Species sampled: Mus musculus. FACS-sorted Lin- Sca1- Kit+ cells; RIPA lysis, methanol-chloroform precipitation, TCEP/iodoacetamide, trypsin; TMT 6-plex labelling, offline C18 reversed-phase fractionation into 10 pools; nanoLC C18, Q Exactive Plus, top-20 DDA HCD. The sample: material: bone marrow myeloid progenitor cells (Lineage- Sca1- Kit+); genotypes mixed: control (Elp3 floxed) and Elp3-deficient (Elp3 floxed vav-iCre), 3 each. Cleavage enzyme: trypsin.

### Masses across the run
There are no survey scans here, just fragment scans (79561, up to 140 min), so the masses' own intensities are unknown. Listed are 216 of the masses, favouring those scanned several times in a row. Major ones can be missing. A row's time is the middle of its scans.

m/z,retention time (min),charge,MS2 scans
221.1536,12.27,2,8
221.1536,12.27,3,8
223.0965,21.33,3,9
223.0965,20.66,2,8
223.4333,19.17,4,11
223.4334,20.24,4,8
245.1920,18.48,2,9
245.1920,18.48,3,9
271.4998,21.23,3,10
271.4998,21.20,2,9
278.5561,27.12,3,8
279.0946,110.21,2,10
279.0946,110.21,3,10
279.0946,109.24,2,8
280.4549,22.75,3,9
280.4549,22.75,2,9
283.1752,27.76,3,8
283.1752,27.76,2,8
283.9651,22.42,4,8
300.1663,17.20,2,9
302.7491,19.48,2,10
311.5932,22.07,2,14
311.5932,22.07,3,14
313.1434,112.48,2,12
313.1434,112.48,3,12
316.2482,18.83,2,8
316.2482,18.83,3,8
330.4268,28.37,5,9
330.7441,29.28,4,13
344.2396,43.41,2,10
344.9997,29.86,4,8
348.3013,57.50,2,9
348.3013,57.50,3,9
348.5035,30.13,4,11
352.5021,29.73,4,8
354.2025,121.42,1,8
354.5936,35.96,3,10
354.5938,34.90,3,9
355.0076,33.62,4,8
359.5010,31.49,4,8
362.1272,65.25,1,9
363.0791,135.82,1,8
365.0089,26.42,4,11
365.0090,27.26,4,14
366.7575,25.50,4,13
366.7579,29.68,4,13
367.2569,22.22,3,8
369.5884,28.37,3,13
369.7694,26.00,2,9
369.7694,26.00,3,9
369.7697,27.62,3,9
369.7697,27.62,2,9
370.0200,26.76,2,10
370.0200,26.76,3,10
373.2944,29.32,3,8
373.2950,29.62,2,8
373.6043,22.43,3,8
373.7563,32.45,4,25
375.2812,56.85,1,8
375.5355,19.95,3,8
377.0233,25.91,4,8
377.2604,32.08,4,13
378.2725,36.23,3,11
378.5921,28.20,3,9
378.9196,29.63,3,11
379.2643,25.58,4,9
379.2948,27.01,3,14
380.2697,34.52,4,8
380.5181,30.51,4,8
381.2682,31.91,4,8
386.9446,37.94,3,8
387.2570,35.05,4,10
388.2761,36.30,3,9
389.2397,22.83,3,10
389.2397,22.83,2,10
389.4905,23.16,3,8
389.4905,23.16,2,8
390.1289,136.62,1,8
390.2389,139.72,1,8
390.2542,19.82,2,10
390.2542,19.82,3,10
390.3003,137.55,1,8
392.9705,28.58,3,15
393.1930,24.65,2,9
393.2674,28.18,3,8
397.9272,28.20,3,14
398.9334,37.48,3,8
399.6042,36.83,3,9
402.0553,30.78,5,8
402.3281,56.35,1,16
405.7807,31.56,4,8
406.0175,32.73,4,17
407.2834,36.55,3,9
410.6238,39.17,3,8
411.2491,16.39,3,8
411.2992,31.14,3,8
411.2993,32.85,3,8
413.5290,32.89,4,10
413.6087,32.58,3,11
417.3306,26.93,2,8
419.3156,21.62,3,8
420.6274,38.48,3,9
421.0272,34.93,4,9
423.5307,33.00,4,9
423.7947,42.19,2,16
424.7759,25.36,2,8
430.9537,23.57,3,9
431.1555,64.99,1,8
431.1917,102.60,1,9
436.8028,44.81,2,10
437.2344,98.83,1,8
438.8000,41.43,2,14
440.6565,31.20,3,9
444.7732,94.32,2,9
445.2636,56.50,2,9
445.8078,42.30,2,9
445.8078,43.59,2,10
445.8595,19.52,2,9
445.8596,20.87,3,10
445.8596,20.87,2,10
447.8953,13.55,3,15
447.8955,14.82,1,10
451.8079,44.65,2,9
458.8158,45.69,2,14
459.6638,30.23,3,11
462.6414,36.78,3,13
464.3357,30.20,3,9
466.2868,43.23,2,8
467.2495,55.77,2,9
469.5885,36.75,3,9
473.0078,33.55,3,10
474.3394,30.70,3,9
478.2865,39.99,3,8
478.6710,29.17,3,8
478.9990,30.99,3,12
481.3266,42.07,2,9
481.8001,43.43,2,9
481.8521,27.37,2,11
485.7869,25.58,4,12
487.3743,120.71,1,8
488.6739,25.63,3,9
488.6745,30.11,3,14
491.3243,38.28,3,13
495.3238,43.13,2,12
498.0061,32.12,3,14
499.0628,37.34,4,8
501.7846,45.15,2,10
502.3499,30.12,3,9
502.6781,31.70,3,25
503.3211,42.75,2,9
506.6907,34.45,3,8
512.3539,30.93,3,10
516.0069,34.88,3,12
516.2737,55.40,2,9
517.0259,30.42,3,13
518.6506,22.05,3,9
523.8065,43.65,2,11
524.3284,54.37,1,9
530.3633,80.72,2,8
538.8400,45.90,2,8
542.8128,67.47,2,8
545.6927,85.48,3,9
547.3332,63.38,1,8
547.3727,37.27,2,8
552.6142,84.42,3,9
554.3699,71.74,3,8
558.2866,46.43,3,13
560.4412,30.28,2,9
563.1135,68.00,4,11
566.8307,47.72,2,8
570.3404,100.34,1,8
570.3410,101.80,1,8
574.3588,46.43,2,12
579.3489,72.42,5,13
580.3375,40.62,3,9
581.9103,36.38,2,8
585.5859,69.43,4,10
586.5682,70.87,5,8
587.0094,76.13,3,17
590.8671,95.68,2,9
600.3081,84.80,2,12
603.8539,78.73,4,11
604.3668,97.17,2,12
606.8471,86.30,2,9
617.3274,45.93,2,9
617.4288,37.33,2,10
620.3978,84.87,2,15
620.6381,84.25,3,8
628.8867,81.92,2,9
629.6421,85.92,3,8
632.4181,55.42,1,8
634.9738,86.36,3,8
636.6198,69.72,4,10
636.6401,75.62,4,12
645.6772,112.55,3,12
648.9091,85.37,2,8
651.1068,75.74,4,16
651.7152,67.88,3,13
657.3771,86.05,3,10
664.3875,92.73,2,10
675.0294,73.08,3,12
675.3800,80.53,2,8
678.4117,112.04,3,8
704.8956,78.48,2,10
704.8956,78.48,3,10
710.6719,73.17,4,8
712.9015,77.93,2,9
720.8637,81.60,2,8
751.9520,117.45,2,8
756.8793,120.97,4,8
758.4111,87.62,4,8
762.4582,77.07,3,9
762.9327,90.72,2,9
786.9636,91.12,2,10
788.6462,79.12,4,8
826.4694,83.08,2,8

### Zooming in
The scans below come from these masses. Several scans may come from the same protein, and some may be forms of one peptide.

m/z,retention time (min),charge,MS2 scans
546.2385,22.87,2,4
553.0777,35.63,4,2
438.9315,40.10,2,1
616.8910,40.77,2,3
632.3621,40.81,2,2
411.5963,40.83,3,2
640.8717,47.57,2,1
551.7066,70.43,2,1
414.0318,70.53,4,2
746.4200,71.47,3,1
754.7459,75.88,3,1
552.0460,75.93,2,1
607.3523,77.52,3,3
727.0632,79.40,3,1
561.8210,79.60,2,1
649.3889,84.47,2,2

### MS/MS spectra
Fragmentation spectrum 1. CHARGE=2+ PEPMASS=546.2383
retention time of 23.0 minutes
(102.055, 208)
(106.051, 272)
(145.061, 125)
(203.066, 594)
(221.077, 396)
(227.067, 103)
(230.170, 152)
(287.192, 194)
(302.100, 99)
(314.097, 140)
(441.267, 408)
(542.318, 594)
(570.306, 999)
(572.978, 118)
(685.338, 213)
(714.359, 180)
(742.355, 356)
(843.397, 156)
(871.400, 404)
Ions assigned:
106.051 y1 +S
221.077 y2 +D
287.192 b1 +[+229.1629]-G
441.267 b3 +PG
570.306 b4 +E
685.338 b5 +N[+0.9840]
742.355 b6 +G
871.400 b7 +E
203.066 y2-18
542.318 a4
714.359 a6
302.100 int. GEN[+0.9840]
102.055 imm E
230.170 intact tag
Candidate: [+229.1629]-GPGEN[+0.9840]GEDS 99%
From: Twinfilin-2 (Twf2, Q9Z0P5)

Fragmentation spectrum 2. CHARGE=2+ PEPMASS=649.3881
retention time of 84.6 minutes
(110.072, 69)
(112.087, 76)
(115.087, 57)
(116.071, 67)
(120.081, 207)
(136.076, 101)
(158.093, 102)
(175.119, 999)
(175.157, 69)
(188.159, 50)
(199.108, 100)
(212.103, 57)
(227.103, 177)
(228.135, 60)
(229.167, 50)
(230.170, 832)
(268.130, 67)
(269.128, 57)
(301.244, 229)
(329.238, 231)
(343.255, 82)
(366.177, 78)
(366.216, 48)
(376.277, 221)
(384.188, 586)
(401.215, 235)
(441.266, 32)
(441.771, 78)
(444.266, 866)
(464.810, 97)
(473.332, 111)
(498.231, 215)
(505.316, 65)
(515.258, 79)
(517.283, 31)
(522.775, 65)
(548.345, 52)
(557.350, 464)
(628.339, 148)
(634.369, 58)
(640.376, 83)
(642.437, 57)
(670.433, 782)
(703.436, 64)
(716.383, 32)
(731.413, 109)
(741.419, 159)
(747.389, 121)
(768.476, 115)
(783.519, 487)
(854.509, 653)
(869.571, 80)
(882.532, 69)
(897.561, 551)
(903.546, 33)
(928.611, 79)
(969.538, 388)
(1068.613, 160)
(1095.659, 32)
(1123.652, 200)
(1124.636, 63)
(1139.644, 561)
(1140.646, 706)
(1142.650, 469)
Ions assigned:
175.119 y1 +R
401.215 y3 +PE
515.258 y4 +N
628.339 y5 +L
741.419 y6 +L
854.509 y7 +L
969.538 y8 +D
329.238 b1 +[+229.1629]-V
444.266 b2 +D
557.350 b3 +L
670.433 b4 +L
783.519 b5 +L
897.561 b6 +N
1123.652 b8 +PE
158.093 y1-17
384.188 y3-17
498.231 y4-17
301.244 a1
642.437 a4
869.571 a6
1095.659 a8
640.376 p-18^2
199.108 int. PE-28
212.103 int. NP
227.103 int. PE
228.135 int. LN
112.087 imm R-17
230.170 intact tag
Candidate: [+229.1629]-VDLLLNPER 99%
From: ERO1-like protein alpha (Ero1a, Q8R180) (or a close relative)

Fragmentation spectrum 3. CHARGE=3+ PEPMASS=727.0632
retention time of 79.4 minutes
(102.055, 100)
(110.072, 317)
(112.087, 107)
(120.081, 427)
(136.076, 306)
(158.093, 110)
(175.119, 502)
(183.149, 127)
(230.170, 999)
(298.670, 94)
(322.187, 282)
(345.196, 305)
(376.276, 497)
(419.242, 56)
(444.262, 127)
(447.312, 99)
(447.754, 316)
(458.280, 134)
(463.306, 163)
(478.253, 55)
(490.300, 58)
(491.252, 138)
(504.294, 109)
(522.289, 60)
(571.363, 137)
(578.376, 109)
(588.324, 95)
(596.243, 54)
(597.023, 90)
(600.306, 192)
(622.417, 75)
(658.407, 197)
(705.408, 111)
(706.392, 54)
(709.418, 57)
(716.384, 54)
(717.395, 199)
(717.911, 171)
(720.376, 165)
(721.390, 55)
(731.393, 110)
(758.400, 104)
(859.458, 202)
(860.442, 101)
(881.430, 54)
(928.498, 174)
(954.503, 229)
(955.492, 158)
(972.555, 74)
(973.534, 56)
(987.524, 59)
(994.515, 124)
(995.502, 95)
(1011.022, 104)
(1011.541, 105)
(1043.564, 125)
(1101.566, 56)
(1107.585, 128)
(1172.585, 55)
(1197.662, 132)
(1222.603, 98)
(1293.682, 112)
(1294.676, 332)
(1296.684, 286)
Ions assigned:
175.119 y1 +R
600.306 y5
954.503 y8 +P[+15.9949]LQ
1101.566 y9 +F
298.670 b3^2 +[+229.1629]-HQT
709.418 b4 +L
419.242 b5^2 +Q
447.754 b6^2 +G
504.294 b7^2 +L
158.093 y1-17
994.515 b16-17^2
721.390 p-17^3
102.055 imm E
110.072 imm H
112.087 imm R-17
120.081 imm F
230.170 intact tag
Candidate: [+229.1629]-HQTLQGLAFP[+15.9949]LQPEAQR 70%
From: Twinfilin-2 (Twf2, Q9Z0P5), if the peptide is right

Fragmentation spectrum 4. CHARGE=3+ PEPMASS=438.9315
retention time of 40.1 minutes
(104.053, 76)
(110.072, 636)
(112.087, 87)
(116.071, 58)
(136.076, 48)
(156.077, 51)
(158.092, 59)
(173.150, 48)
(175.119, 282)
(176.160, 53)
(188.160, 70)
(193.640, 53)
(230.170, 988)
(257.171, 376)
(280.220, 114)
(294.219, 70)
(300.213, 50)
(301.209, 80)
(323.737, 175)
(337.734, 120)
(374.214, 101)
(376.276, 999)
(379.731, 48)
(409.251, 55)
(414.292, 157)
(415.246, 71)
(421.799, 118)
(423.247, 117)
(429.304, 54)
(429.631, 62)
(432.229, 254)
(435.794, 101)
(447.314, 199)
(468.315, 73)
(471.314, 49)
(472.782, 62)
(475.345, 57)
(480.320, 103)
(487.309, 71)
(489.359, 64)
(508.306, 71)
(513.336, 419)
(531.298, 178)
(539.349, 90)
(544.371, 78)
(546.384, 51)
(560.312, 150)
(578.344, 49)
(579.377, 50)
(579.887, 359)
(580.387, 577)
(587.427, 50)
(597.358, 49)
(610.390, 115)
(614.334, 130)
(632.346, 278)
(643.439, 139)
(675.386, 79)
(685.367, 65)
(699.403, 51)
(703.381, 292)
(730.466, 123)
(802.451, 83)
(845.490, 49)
Ions assigned:
376.276 y1 +K[+229.1629]
513.336 y2 +H
257.171 y2^2
432.229 b2 +[+229.1629]-SN[+0.9840]
531.298 b3 +V
632.346 b4 +T
703.381 b5 +A
802.451 b6 +V
614.334 b4-18
685.367 b5-18
675.386 a5
110.072 imm H
230.170 intact tag
Candidate: [+229.1629]-SN[+0.9840]VTAVHK[+229.1629] 98%
From: Isocitrate dehydrogenase [NAD] subunit alpha, mitochondrial (Idh3a, Q9D6R2)

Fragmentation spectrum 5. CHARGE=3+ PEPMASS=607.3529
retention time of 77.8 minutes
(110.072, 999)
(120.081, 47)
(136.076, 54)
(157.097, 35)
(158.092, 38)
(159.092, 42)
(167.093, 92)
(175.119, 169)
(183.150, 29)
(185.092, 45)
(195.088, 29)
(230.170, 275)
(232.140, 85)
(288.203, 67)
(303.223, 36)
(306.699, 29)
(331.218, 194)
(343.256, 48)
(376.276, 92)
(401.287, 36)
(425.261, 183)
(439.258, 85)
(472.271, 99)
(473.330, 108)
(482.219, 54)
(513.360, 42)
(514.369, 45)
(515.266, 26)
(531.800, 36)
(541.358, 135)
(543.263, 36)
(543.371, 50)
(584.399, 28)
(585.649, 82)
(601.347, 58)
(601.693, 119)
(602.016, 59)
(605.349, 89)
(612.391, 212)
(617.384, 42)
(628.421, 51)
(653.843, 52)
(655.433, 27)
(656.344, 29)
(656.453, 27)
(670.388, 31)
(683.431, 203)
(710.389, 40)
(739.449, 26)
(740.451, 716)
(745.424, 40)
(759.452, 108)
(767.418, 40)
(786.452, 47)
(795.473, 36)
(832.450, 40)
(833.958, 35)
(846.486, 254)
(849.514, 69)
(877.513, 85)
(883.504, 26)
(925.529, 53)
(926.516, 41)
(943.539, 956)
Ions assigned:
175.119 y1 +R
288.203 y2 +L
401.287 y3 +L
514.369 y4 +L
628.421 y5 +N
759.452 y6 +M
846.486 y7 +S
943.539 y8 +P
472.271 y8^2
745.424 y14^2
331.218 b1 +[+229.1629]-T
541.358 b3 +PI
612.391 b4 +A
683.431 b5 +A
740.451 b6 +G
877.513 b7 +H
439.258 b7^2
653.843 b11^2
710.389 b12^2 +L
158.092 y1-17
925.529 y8-18
926.516 y8-17
531.800 y9-18^2
303.223 a1
513.360 a3
584.399 a4
655.433 a5
849.514 a7
601.347 p-18^3
157.097 int. PS-28
167.093 int. GH-28
185.092 int. PS
195.088 int. GH
543.263 int. PSMNL
656.344 int. PSMNLL
110.072 imm H
230.170 intact tag
Candidate: [+229.1629]-TPIAAGHPSMNLLLR 99%
From: Isocitrate dehydrogenase [NAD] subunit alpha, mitochondrial (Idh3a, Q9D6R2)

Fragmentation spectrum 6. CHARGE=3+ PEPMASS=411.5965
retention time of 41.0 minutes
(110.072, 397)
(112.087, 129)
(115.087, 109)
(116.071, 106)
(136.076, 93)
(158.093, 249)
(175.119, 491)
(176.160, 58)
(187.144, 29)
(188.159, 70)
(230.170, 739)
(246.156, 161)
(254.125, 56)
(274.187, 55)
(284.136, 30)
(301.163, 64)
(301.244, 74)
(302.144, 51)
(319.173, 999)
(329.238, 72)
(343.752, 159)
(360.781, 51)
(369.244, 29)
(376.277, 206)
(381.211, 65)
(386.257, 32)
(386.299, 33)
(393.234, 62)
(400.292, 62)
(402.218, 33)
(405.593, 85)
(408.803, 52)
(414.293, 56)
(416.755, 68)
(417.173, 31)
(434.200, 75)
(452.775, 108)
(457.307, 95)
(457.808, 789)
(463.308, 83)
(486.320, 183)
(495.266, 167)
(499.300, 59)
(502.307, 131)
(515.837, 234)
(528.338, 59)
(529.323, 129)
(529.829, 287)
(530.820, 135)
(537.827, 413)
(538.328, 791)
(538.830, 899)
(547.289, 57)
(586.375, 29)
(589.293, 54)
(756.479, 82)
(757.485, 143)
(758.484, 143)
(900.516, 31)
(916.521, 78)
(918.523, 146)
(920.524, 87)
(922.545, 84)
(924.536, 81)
Ions assigned:
175.119 y1 +R
319.173 y3 +GS
434.200 y4 +D
547.289 y5 +L
452.775 y6^2 +K[+229.1629]
329.238 b1 +[+229.1629]-V
343.752 b2^2 +K[+229.1629]
400.292 b3^2 +L
457.808 b4^2 +D
486.320 b5^2 +G
529.829 b6^2 +S
158.093 y1-17
301.163 y3-18
302.144 y3-17
417.173 y4-17
301.244 a1
405.593 p-18^3
586.375 int. K[+229.1629]LD
112.087 imm R-17
230.170 intact tag
Candidate: [+229.1629]-VK[+229.1629]LDGSR 99%
From: Small ribosomal subunit protein eS7 (Rps7, P62082)

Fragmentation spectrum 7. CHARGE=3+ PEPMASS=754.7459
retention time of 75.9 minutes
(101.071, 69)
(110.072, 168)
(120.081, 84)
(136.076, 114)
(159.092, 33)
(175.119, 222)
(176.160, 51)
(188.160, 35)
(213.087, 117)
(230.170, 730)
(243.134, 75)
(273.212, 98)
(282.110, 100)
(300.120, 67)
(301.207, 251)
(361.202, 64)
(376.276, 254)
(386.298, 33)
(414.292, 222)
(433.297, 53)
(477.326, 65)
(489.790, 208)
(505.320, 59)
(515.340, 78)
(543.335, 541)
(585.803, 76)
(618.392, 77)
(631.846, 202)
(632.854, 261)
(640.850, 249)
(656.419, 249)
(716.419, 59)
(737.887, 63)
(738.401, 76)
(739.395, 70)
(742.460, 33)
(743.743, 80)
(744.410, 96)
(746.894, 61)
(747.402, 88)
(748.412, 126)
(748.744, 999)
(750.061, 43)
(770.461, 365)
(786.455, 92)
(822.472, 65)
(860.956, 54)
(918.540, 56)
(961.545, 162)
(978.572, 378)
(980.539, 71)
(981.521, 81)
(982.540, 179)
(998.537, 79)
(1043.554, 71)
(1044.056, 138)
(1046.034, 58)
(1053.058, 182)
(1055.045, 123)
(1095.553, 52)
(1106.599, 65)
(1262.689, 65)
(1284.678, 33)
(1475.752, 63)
Ions assigned:
175.119 y1 +R
361.202 y2 +W
978.572 y5 +PYK[+229.1629]
489.790 y5^2
632.854 y8^2 +SAQ
746.894 y10^2 +P[+15.9949]D
981.521 y14^2
301.207 b1 +[+229.1629]-A
414.292 b2 +I
543.335 b3 +E
656.419 b4 +I
770.461 b5 +N
998.537 b7 +P[+15.9949]D
961.545 y5-17
1475.752 y10-17
737.887 y10-18^2
273.212 a1
386.298 a2
515.340 a3
748.744 p-18^3
243.134 int. IE
101.071 imm Q
136.076 imm Y
159.092 imm W
230.170 intact tag
747.402 y10^2 13C
Candidate: [+229.1629]-AIEINP[+15.9949]DSAQPYK[+229.1629]WR 60%
From: Hsc70-interacting protein (St13, Q99L47), if the peptide is right

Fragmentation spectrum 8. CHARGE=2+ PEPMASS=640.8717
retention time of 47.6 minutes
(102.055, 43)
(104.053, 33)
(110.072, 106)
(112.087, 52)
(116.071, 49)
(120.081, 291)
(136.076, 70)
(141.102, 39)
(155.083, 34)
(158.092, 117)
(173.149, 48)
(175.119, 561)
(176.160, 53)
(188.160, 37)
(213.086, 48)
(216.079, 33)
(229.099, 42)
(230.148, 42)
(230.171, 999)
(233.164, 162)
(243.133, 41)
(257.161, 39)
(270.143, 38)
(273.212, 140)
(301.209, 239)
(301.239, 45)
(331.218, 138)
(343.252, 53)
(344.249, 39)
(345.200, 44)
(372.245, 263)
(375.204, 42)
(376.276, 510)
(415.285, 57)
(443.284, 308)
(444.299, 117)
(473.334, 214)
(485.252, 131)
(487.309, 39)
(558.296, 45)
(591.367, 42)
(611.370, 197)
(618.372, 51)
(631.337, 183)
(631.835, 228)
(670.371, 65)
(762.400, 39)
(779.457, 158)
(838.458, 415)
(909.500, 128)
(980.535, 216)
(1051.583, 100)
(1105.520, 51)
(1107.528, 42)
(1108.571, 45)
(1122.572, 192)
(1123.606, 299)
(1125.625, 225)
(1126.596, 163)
Ions assigned:
175.119 y1 +R
670.371 y6
838.458 y8 +PA
909.500 y9 +A
980.535 y10 +A
301.209 b1 +[+229.1629]-A
372.245 b2 +A
443.284 b3 +A
611.370 b5 +PA
779.457 b7 +PA
158.092 y1-17
257.161 y2-17
485.252 y4-17
273.212 a1
344.249 a2
415.285 a3
104.053 imm M
112.087 imm R-17
230.171 intact tag
Candidate: [+229.1629]-AAAPAPAPMVR 99%
From: INO80 complex subunit B (Ino80b, Q99PT3)

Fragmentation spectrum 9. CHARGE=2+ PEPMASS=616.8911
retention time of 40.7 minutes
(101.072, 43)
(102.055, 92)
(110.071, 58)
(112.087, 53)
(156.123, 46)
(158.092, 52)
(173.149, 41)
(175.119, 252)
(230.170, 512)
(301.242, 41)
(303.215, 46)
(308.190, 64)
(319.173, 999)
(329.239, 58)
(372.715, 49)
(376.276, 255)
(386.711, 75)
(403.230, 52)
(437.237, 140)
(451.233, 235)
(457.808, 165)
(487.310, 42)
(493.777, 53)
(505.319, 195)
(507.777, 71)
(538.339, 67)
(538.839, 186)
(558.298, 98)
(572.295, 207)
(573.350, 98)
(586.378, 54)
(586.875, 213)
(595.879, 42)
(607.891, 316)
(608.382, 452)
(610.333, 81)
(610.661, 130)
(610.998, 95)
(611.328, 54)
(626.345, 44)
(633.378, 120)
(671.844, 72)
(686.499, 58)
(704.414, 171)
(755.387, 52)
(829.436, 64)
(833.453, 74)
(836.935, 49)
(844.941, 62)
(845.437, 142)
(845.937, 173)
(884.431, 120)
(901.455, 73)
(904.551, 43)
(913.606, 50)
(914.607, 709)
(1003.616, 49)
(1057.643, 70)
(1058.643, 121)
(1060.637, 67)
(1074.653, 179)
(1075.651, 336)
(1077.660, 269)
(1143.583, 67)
Same neutral mass as scan 6, in a different charge state and at about the same time. The peaks in common include that scan's b1, b4^2, y1 and y3.
Ions assigned:
175.119 y1 +R
319.173 y3 +GS
329.239 b1 +[+229.1629]-V
686.499 b2 +K[+229.1629]
914.607 b4 +LD
457.808 b4^2
158.092 y1-17
301.242 a1
607.891 p-18^2
608.382 p-17^2
586.378 int. K[+229.1629]LD
112.087 imm R-17
230.170 intact tag
Candidate: [+229.1629]-VK[+229.1629]LDGSR 75%
From: Small ribosomal subunit protein eS7 (Rps7, P62082), if the peptide is right
Looks chimeric with: [+229.1629]-QREEEIEAQEK[+229.1629], charge 3, m/z 616.34; its peaks: y1 376.276, y2 505.319, y3 633.378, y4 704.414, y5 833.453, b5 901.455, b7 1143.583

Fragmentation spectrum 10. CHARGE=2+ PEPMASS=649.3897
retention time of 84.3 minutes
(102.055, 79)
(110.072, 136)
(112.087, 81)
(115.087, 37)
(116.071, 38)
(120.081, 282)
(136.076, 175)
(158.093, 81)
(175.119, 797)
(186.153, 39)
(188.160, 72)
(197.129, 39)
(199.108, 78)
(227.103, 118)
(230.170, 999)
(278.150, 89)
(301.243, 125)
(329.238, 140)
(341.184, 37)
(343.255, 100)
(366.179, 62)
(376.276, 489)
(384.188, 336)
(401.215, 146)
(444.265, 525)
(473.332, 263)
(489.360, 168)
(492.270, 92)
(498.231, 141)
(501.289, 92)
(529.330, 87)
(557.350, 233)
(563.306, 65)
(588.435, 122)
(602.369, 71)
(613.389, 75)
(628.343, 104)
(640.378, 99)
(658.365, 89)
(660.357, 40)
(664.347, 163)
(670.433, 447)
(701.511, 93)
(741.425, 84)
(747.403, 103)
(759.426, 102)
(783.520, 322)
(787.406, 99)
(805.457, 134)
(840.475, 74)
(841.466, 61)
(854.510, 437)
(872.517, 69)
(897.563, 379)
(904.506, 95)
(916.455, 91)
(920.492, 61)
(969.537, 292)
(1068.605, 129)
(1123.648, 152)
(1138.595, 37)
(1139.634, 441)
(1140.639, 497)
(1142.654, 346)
The same precursor as scan 2 and at about the same time. The peaks in common include that scan's b6, b8, y1, y3, y5, y6, y7 and y8.
Ions assigned:
175.119 y1 +R
401.215 y3 +PE
628.343 y5 +LN
741.425 y6 +L
854.510 y7 +L
969.537 y8 +D
329.238 b1 +[+229.1629]-V
444.265 b2 +D
557.350 b3 +L
670.433 b4 +L
783.520 b5 +L
897.563 b6 +N
1123.648 b8 +PE
158.093 y1-17
384.188 y3-17
498.231 y4-17
301.243 a1
640.378 p-18^2
199.108 int. PE-28
227.103 int. PE
102.055 imm E
112.087 imm R-17
230.170 intact tag
Candidate: [+229.1629]-VDLLLNPER 99%
From: ERO1-like protein alpha (Ero1a, Q8R180) (or a close relative)

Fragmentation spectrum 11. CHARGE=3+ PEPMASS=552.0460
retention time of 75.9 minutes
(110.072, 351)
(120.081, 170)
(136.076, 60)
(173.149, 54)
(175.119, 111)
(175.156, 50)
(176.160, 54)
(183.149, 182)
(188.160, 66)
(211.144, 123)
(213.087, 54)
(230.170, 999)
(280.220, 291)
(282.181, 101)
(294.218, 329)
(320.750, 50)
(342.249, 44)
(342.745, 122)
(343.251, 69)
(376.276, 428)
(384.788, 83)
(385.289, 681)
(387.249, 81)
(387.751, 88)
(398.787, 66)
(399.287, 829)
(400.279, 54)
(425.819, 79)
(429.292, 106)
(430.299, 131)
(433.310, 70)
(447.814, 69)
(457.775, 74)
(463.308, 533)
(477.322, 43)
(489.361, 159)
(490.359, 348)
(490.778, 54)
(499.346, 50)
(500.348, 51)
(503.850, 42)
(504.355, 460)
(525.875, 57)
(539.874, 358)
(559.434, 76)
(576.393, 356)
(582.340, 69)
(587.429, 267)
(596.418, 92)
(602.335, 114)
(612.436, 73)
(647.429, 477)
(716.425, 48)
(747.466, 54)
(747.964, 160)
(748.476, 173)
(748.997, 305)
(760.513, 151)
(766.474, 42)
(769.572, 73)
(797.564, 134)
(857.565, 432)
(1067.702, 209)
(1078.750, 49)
Ions assigned:
376.276 y1 +K[+229.1629]
463.308 y2 +S
576.393 y3 +L
647.429 y4 +A
760.513 y5 +L
857.565 y6 +P
1067.702 y8 +PL
587.429 b1 +[+229.1629]-K[+229.1629]
294.218 b1^2
342.745 b2^2 +P
797.564 b3 +L
399.287 b3^2
447.814 b4^2 +P
504.355 b5^2 +L
1078.750 b6 +A
539.874 b6^2
596.418 b7^2 +L
559.434 a1
769.572 a3
183.149 int. PL-28
211.144 int. PL
282.181 int. PLA
230.170 intact tag
Candidate: [+229.1629]-K[+229.1629]PLPLALSK[+229.1629] 99%
From: Exosome complex component 10 (Exosc10, P56960)

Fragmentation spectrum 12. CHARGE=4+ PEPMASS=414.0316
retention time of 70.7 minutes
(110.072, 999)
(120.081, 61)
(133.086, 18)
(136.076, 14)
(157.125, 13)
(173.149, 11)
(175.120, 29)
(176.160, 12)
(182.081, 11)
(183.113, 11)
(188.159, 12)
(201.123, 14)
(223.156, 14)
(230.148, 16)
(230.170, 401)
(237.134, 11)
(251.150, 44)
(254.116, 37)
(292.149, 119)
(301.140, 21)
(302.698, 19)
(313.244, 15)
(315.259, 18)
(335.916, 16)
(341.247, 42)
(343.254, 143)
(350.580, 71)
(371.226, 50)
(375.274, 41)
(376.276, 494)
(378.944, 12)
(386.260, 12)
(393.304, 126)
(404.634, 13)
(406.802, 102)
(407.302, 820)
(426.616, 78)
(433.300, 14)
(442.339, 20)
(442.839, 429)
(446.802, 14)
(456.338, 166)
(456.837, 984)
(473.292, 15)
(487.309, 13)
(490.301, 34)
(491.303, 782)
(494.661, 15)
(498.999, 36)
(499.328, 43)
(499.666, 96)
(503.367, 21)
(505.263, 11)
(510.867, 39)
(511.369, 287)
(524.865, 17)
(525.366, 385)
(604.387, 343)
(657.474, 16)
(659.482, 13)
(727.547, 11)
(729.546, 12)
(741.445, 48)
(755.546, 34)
Ions assigned:
376.276 y1 +K[+229.1629]
491.303 y2 +D
604.387 y3 +L
302.698 y3^2
741.445 y4 +H
371.226 y4^2
343.254 b1 +[+229.1629]-L
456.338 b2 +I
407.302 b3^2 +K[+229.1629]
456.837 b4^2 +V
525.366 b5^2 +H
350.580 b5^3
426.616 b7^3 +LD
473.292 y2-18
315.259 a1
223.156 int. HL-28
237.134 int. VH
251.150 int. HL
110.072 imm H
230.170 intact tag
Candidate: [+229.1629]-LIK[+229.1629]VHLDK[+229.1629] 99%
From: Small ribosomal subunit protein eS7 (Rps7, P62082)

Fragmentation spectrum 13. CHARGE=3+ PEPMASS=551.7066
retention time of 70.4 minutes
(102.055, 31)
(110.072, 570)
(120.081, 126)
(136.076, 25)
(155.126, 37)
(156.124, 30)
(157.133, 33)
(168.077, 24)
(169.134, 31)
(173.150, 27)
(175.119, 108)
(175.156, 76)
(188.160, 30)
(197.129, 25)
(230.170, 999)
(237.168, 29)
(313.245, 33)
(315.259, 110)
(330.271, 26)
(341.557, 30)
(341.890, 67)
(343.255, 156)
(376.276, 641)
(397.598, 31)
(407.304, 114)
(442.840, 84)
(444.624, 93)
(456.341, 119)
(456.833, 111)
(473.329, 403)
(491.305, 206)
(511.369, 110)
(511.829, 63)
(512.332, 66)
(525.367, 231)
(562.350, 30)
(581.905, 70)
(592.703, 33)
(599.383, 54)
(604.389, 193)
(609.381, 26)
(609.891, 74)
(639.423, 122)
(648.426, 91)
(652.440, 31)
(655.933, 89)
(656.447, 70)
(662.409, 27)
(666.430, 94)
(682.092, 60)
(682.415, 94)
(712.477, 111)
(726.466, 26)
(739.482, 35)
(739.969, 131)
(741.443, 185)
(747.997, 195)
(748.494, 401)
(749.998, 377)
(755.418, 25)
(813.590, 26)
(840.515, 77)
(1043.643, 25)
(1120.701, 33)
The same neutral mass as scan 12, at another charge and at about the same time. The peaks in common include scan 12's b2, b3^2, b4^2, b5^2, y1, y2, y3 and y4.
Ions assigned:
376.276 y1 +K[+229.1629]
491.305 y2 +D
604.389 y3 +L
741.443 y4 +H
840.515 y5 +V
599.383 y6^2 +K[+229.1629]
655.933 y7^2 +I
343.255 b1 +[+229.1629]-L
456.341 b2 +I
813.590 b3 +K[+229.1629]
407.304 b3^2
456.833 b4^2 +V
525.367 b5^2 +H
581.905 b6^2 +L
639.423 b7^2 +D
315.259 a1
110.072 imm H
230.170 intact tag
Candidate: [+229.1629]-LIK[+229.1629]VHLDK[+229.1629] 99%
From: Small ribosomal subunit protein eS7 (Rps7, P62082)

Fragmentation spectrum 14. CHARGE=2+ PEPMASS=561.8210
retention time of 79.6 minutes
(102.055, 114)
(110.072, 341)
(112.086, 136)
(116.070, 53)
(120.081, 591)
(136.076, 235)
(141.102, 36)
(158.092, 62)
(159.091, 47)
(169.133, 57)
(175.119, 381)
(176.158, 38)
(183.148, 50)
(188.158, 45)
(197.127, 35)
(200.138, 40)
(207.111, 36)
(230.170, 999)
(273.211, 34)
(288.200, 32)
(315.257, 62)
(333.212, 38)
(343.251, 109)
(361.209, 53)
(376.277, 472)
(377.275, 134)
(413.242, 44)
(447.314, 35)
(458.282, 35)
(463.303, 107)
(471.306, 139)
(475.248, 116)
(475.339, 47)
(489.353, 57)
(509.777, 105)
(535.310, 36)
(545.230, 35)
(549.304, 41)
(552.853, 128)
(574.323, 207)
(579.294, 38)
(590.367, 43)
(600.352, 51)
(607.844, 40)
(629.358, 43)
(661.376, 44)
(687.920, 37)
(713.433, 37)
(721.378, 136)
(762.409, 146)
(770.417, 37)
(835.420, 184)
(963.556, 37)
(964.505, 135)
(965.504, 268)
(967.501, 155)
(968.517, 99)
Ions assigned:
175.119 y1 +R
288.200 y2 +I
549.304 y4 +FN
762.409 y6 +NV
361.209 b1 +[+229.1629]-M
475.248 b2 +N
574.323 b3 +V
721.378 b4 +F
835.420 b5 +N
158.092 y1-17
333.212 a1
112.086 imm R-17
120.081 imm F
Candidate: [+229.1629]-MNVFNIR 98%
From: Pseudouridylate synthase PUS7L (Pus7l, Q8CE46)

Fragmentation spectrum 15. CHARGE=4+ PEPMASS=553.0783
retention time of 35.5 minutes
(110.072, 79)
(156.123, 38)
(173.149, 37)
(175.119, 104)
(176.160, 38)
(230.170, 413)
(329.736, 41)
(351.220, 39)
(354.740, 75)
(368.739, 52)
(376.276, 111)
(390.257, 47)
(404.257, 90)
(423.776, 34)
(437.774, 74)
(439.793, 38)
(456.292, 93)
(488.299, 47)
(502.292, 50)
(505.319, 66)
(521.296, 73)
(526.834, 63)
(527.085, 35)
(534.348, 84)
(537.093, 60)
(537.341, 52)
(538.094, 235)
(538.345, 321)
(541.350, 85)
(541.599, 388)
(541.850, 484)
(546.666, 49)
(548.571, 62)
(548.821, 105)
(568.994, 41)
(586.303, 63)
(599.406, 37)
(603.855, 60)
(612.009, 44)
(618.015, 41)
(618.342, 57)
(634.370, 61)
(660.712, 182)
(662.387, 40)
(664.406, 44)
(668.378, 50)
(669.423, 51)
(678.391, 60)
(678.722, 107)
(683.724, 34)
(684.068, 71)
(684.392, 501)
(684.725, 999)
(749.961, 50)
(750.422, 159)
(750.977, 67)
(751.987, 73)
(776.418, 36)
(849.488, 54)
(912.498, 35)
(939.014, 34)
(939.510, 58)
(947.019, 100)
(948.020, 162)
Ions assigned:
376.276 y1 +K[+229.1629]
505.319 y2 +E
634.370 y3 +E
603.855 y6^2 +NTK[+229.1629]
668.378 y7^2 +E
776.418 y9^2 +SE
329.736 b2^2 +[+229.1629]-AK[+229.1629]
437.774 b4^2 +SE
502.292 b5^2 +E
568.994 b9^3
612.009 b10^3 +E
488.299 y2-17
548.571 p-18^4
548.821 p-17^4
230.170 intact tag
Candidate: [+229.1629]-AK[+229.1629]SEENTK[+229.1629]EEK[+229.1629] 90%
From: Hsc70-interacting protein (St13, Q99L47)

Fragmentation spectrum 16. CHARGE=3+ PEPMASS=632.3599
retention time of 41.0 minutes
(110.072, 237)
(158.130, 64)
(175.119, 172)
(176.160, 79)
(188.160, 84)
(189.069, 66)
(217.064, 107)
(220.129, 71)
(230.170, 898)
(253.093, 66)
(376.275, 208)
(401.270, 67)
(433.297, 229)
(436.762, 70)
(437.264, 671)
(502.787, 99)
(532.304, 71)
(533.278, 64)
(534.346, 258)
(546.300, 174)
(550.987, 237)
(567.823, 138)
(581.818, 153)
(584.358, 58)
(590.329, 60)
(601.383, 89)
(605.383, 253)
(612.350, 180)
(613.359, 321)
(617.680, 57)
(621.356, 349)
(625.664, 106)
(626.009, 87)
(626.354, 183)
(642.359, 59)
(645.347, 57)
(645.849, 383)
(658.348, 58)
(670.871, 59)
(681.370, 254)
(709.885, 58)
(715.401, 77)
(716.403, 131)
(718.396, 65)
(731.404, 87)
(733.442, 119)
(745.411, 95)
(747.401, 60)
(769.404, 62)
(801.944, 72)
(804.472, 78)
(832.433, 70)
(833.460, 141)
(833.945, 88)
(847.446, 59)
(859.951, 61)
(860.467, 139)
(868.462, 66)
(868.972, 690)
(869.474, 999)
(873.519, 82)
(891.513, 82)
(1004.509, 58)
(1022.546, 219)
Ions assigned:
376.275 y1 +K[+229.1629]
433.297 y2 +G
534.346 y3 +T
605.383 y4 +A
733.442 y5 +Q
804.472 y6 +A
891.513 y7 +S
1022.546 y8 +M
873.519 b5
437.264 b5^2
502.787 b6^2 +M
546.300 b7^2 +S
581.818 b8^2 +A
645.849 b9^2 +Q
681.370 b10^2 +A
626.354 p-18^3
230.170 intact tag
Candidate: [+229.1629]-GGGK[+229.1629]DMSAQATGK[+229.1629] 99%
From: Alanine--tRNA ligase, cytoplasmic (Aars1, Q8BGQ7)

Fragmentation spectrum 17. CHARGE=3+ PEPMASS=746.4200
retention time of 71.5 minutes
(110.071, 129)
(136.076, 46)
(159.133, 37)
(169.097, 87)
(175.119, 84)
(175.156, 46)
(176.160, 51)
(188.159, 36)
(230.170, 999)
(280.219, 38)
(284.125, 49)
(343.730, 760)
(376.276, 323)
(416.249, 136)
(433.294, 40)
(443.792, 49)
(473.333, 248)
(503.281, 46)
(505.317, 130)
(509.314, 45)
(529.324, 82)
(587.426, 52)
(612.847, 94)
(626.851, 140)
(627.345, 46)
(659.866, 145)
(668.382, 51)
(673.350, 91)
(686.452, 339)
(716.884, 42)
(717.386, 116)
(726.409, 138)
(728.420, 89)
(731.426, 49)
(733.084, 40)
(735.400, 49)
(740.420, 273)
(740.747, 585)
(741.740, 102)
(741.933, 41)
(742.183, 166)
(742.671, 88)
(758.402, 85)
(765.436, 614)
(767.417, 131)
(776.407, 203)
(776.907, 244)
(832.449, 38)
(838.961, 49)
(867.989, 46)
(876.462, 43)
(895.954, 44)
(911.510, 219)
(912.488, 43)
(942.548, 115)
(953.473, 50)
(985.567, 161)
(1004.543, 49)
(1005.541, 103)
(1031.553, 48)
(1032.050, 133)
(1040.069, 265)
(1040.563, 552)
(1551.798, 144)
Ions assigned:
376.276 y1 +K[+229.1629]
473.333 y2 +P
686.452 y4 +GR
343.730 y4^2
985.567 y7 +PSD
867.989 y11^2
911.510 y12^2 +S
416.249 b1 +[+229.1629]-W
503.281 b2 +S
626.851 b6^2
1551.798 b9 +PSD
776.407 b9^2
740.420 p-18^3
740.747 p-17^3
230.170 intact tag
776.907 b9^2 13C
Candidate: [+229.1629]-WSFMNK[+229.1629]PSDGRPK[+229.1629] 95%
From: NADH dehydrogenase [ubiquinone] flavoprotein 1, mitochondrial (Ndufv1, Q91YT0)

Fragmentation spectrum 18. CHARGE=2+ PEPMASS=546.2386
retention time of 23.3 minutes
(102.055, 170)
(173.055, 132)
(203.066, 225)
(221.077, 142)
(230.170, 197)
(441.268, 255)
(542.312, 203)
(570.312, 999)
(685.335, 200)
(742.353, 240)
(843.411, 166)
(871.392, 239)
Same precursor as scan 1 and at about the same time. Shared peaks include that scan's b3, b4, b5, b6, b7 and y2.
Ions assigned:
221.077 y2 +DS
441.268 b3 +[+229.1629]-GPG
570.312 b4 +E
685.335 b5 +N[+0.9840]
742.353 b6 +G
871.392 b7 +E
203.066 y2-18
542.312 a4
173.055 int. N[+0.9840]G
102.055 imm E
230.170 intact tag
Candidate: [+229.1629]-GPGEN[+0.9840]GEDS 99%
From: Twinfilin-2 (Twf2, Q9Z0P5)

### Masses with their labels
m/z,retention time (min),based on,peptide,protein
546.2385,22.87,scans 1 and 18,[+229.1629]-GPGEN[+0.9840]GEDS,Twf2
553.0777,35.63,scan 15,[+229.1629]-AK[+229.1629]SEENTK[+229.1629]EEK[+229.1629],St13
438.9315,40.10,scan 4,[+229.1629]-SN[+0.9840]VTAVHK[+229.1629],Idh3a
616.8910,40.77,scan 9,[+229.1629]-VK[+229.1629]LDGSR (uncertain),"Rps7, if the peptide is right"
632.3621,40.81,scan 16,[+229.1629]-GGGK[+229.1629]DMSAQATGK[+229.1629],Aars1
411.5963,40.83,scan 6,[+229.1629]-VK[+229.1629]LDGSR,Rps7
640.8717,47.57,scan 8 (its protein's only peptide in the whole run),[+229.1629]-AAAPAPAPMVR,Ino80b (rests on one peptide)
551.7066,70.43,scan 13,[+229.1629]-LIK[+229.1629]VHLDK[+229.1629],Rps7
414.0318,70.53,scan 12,[+229.1629]-LIK[+229.1629]VHLDK[+229.1629],Rps7
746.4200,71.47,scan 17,[+229.1629]-WSFMNK[+229.1629]PSDGRPK[+229.1629],Ndufv1
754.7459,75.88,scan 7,[+229.1629]-AIEINP[+15.9949]DSAQPYK[+229.1629]WR (uncertain),"St13, if the peptide is right"
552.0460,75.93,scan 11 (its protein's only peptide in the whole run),[+229.1629]-K[+229.1629]PLPLALSK[+229.1629],Exosc10 (rests on one peptide)
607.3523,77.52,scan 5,[+229.1629]-TPIAAGHPSMNLLLR,Idh3a
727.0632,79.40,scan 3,[+229.1629]-HQTLQGLAFP[+15.9949]LQPEAQR (uncertain),"Twf2, if the peptide is right"
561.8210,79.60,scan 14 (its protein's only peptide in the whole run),[+229.1629]-MNVFNIR,Pus7l (rests on one peptide)
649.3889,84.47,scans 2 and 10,[+229.1629]-VDLLLNPER,Ero1a (or a close relative)

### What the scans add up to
- Scans 4 and 5: 2 peptides of Isocitrate dehydrogenase [NAD] subunit alpha, mitochondrial (Idh3a, Q9D6R2). These scans cover residues 101-115 and 193-200 of its 366 residues.
- Scans 6, 12 and 13: 2 peptides of Small ribosomal subunit protein eS7 (Rps7, P62082). These scans cover residues 146-160 of its 194 residues. Scan 9 may belong here too.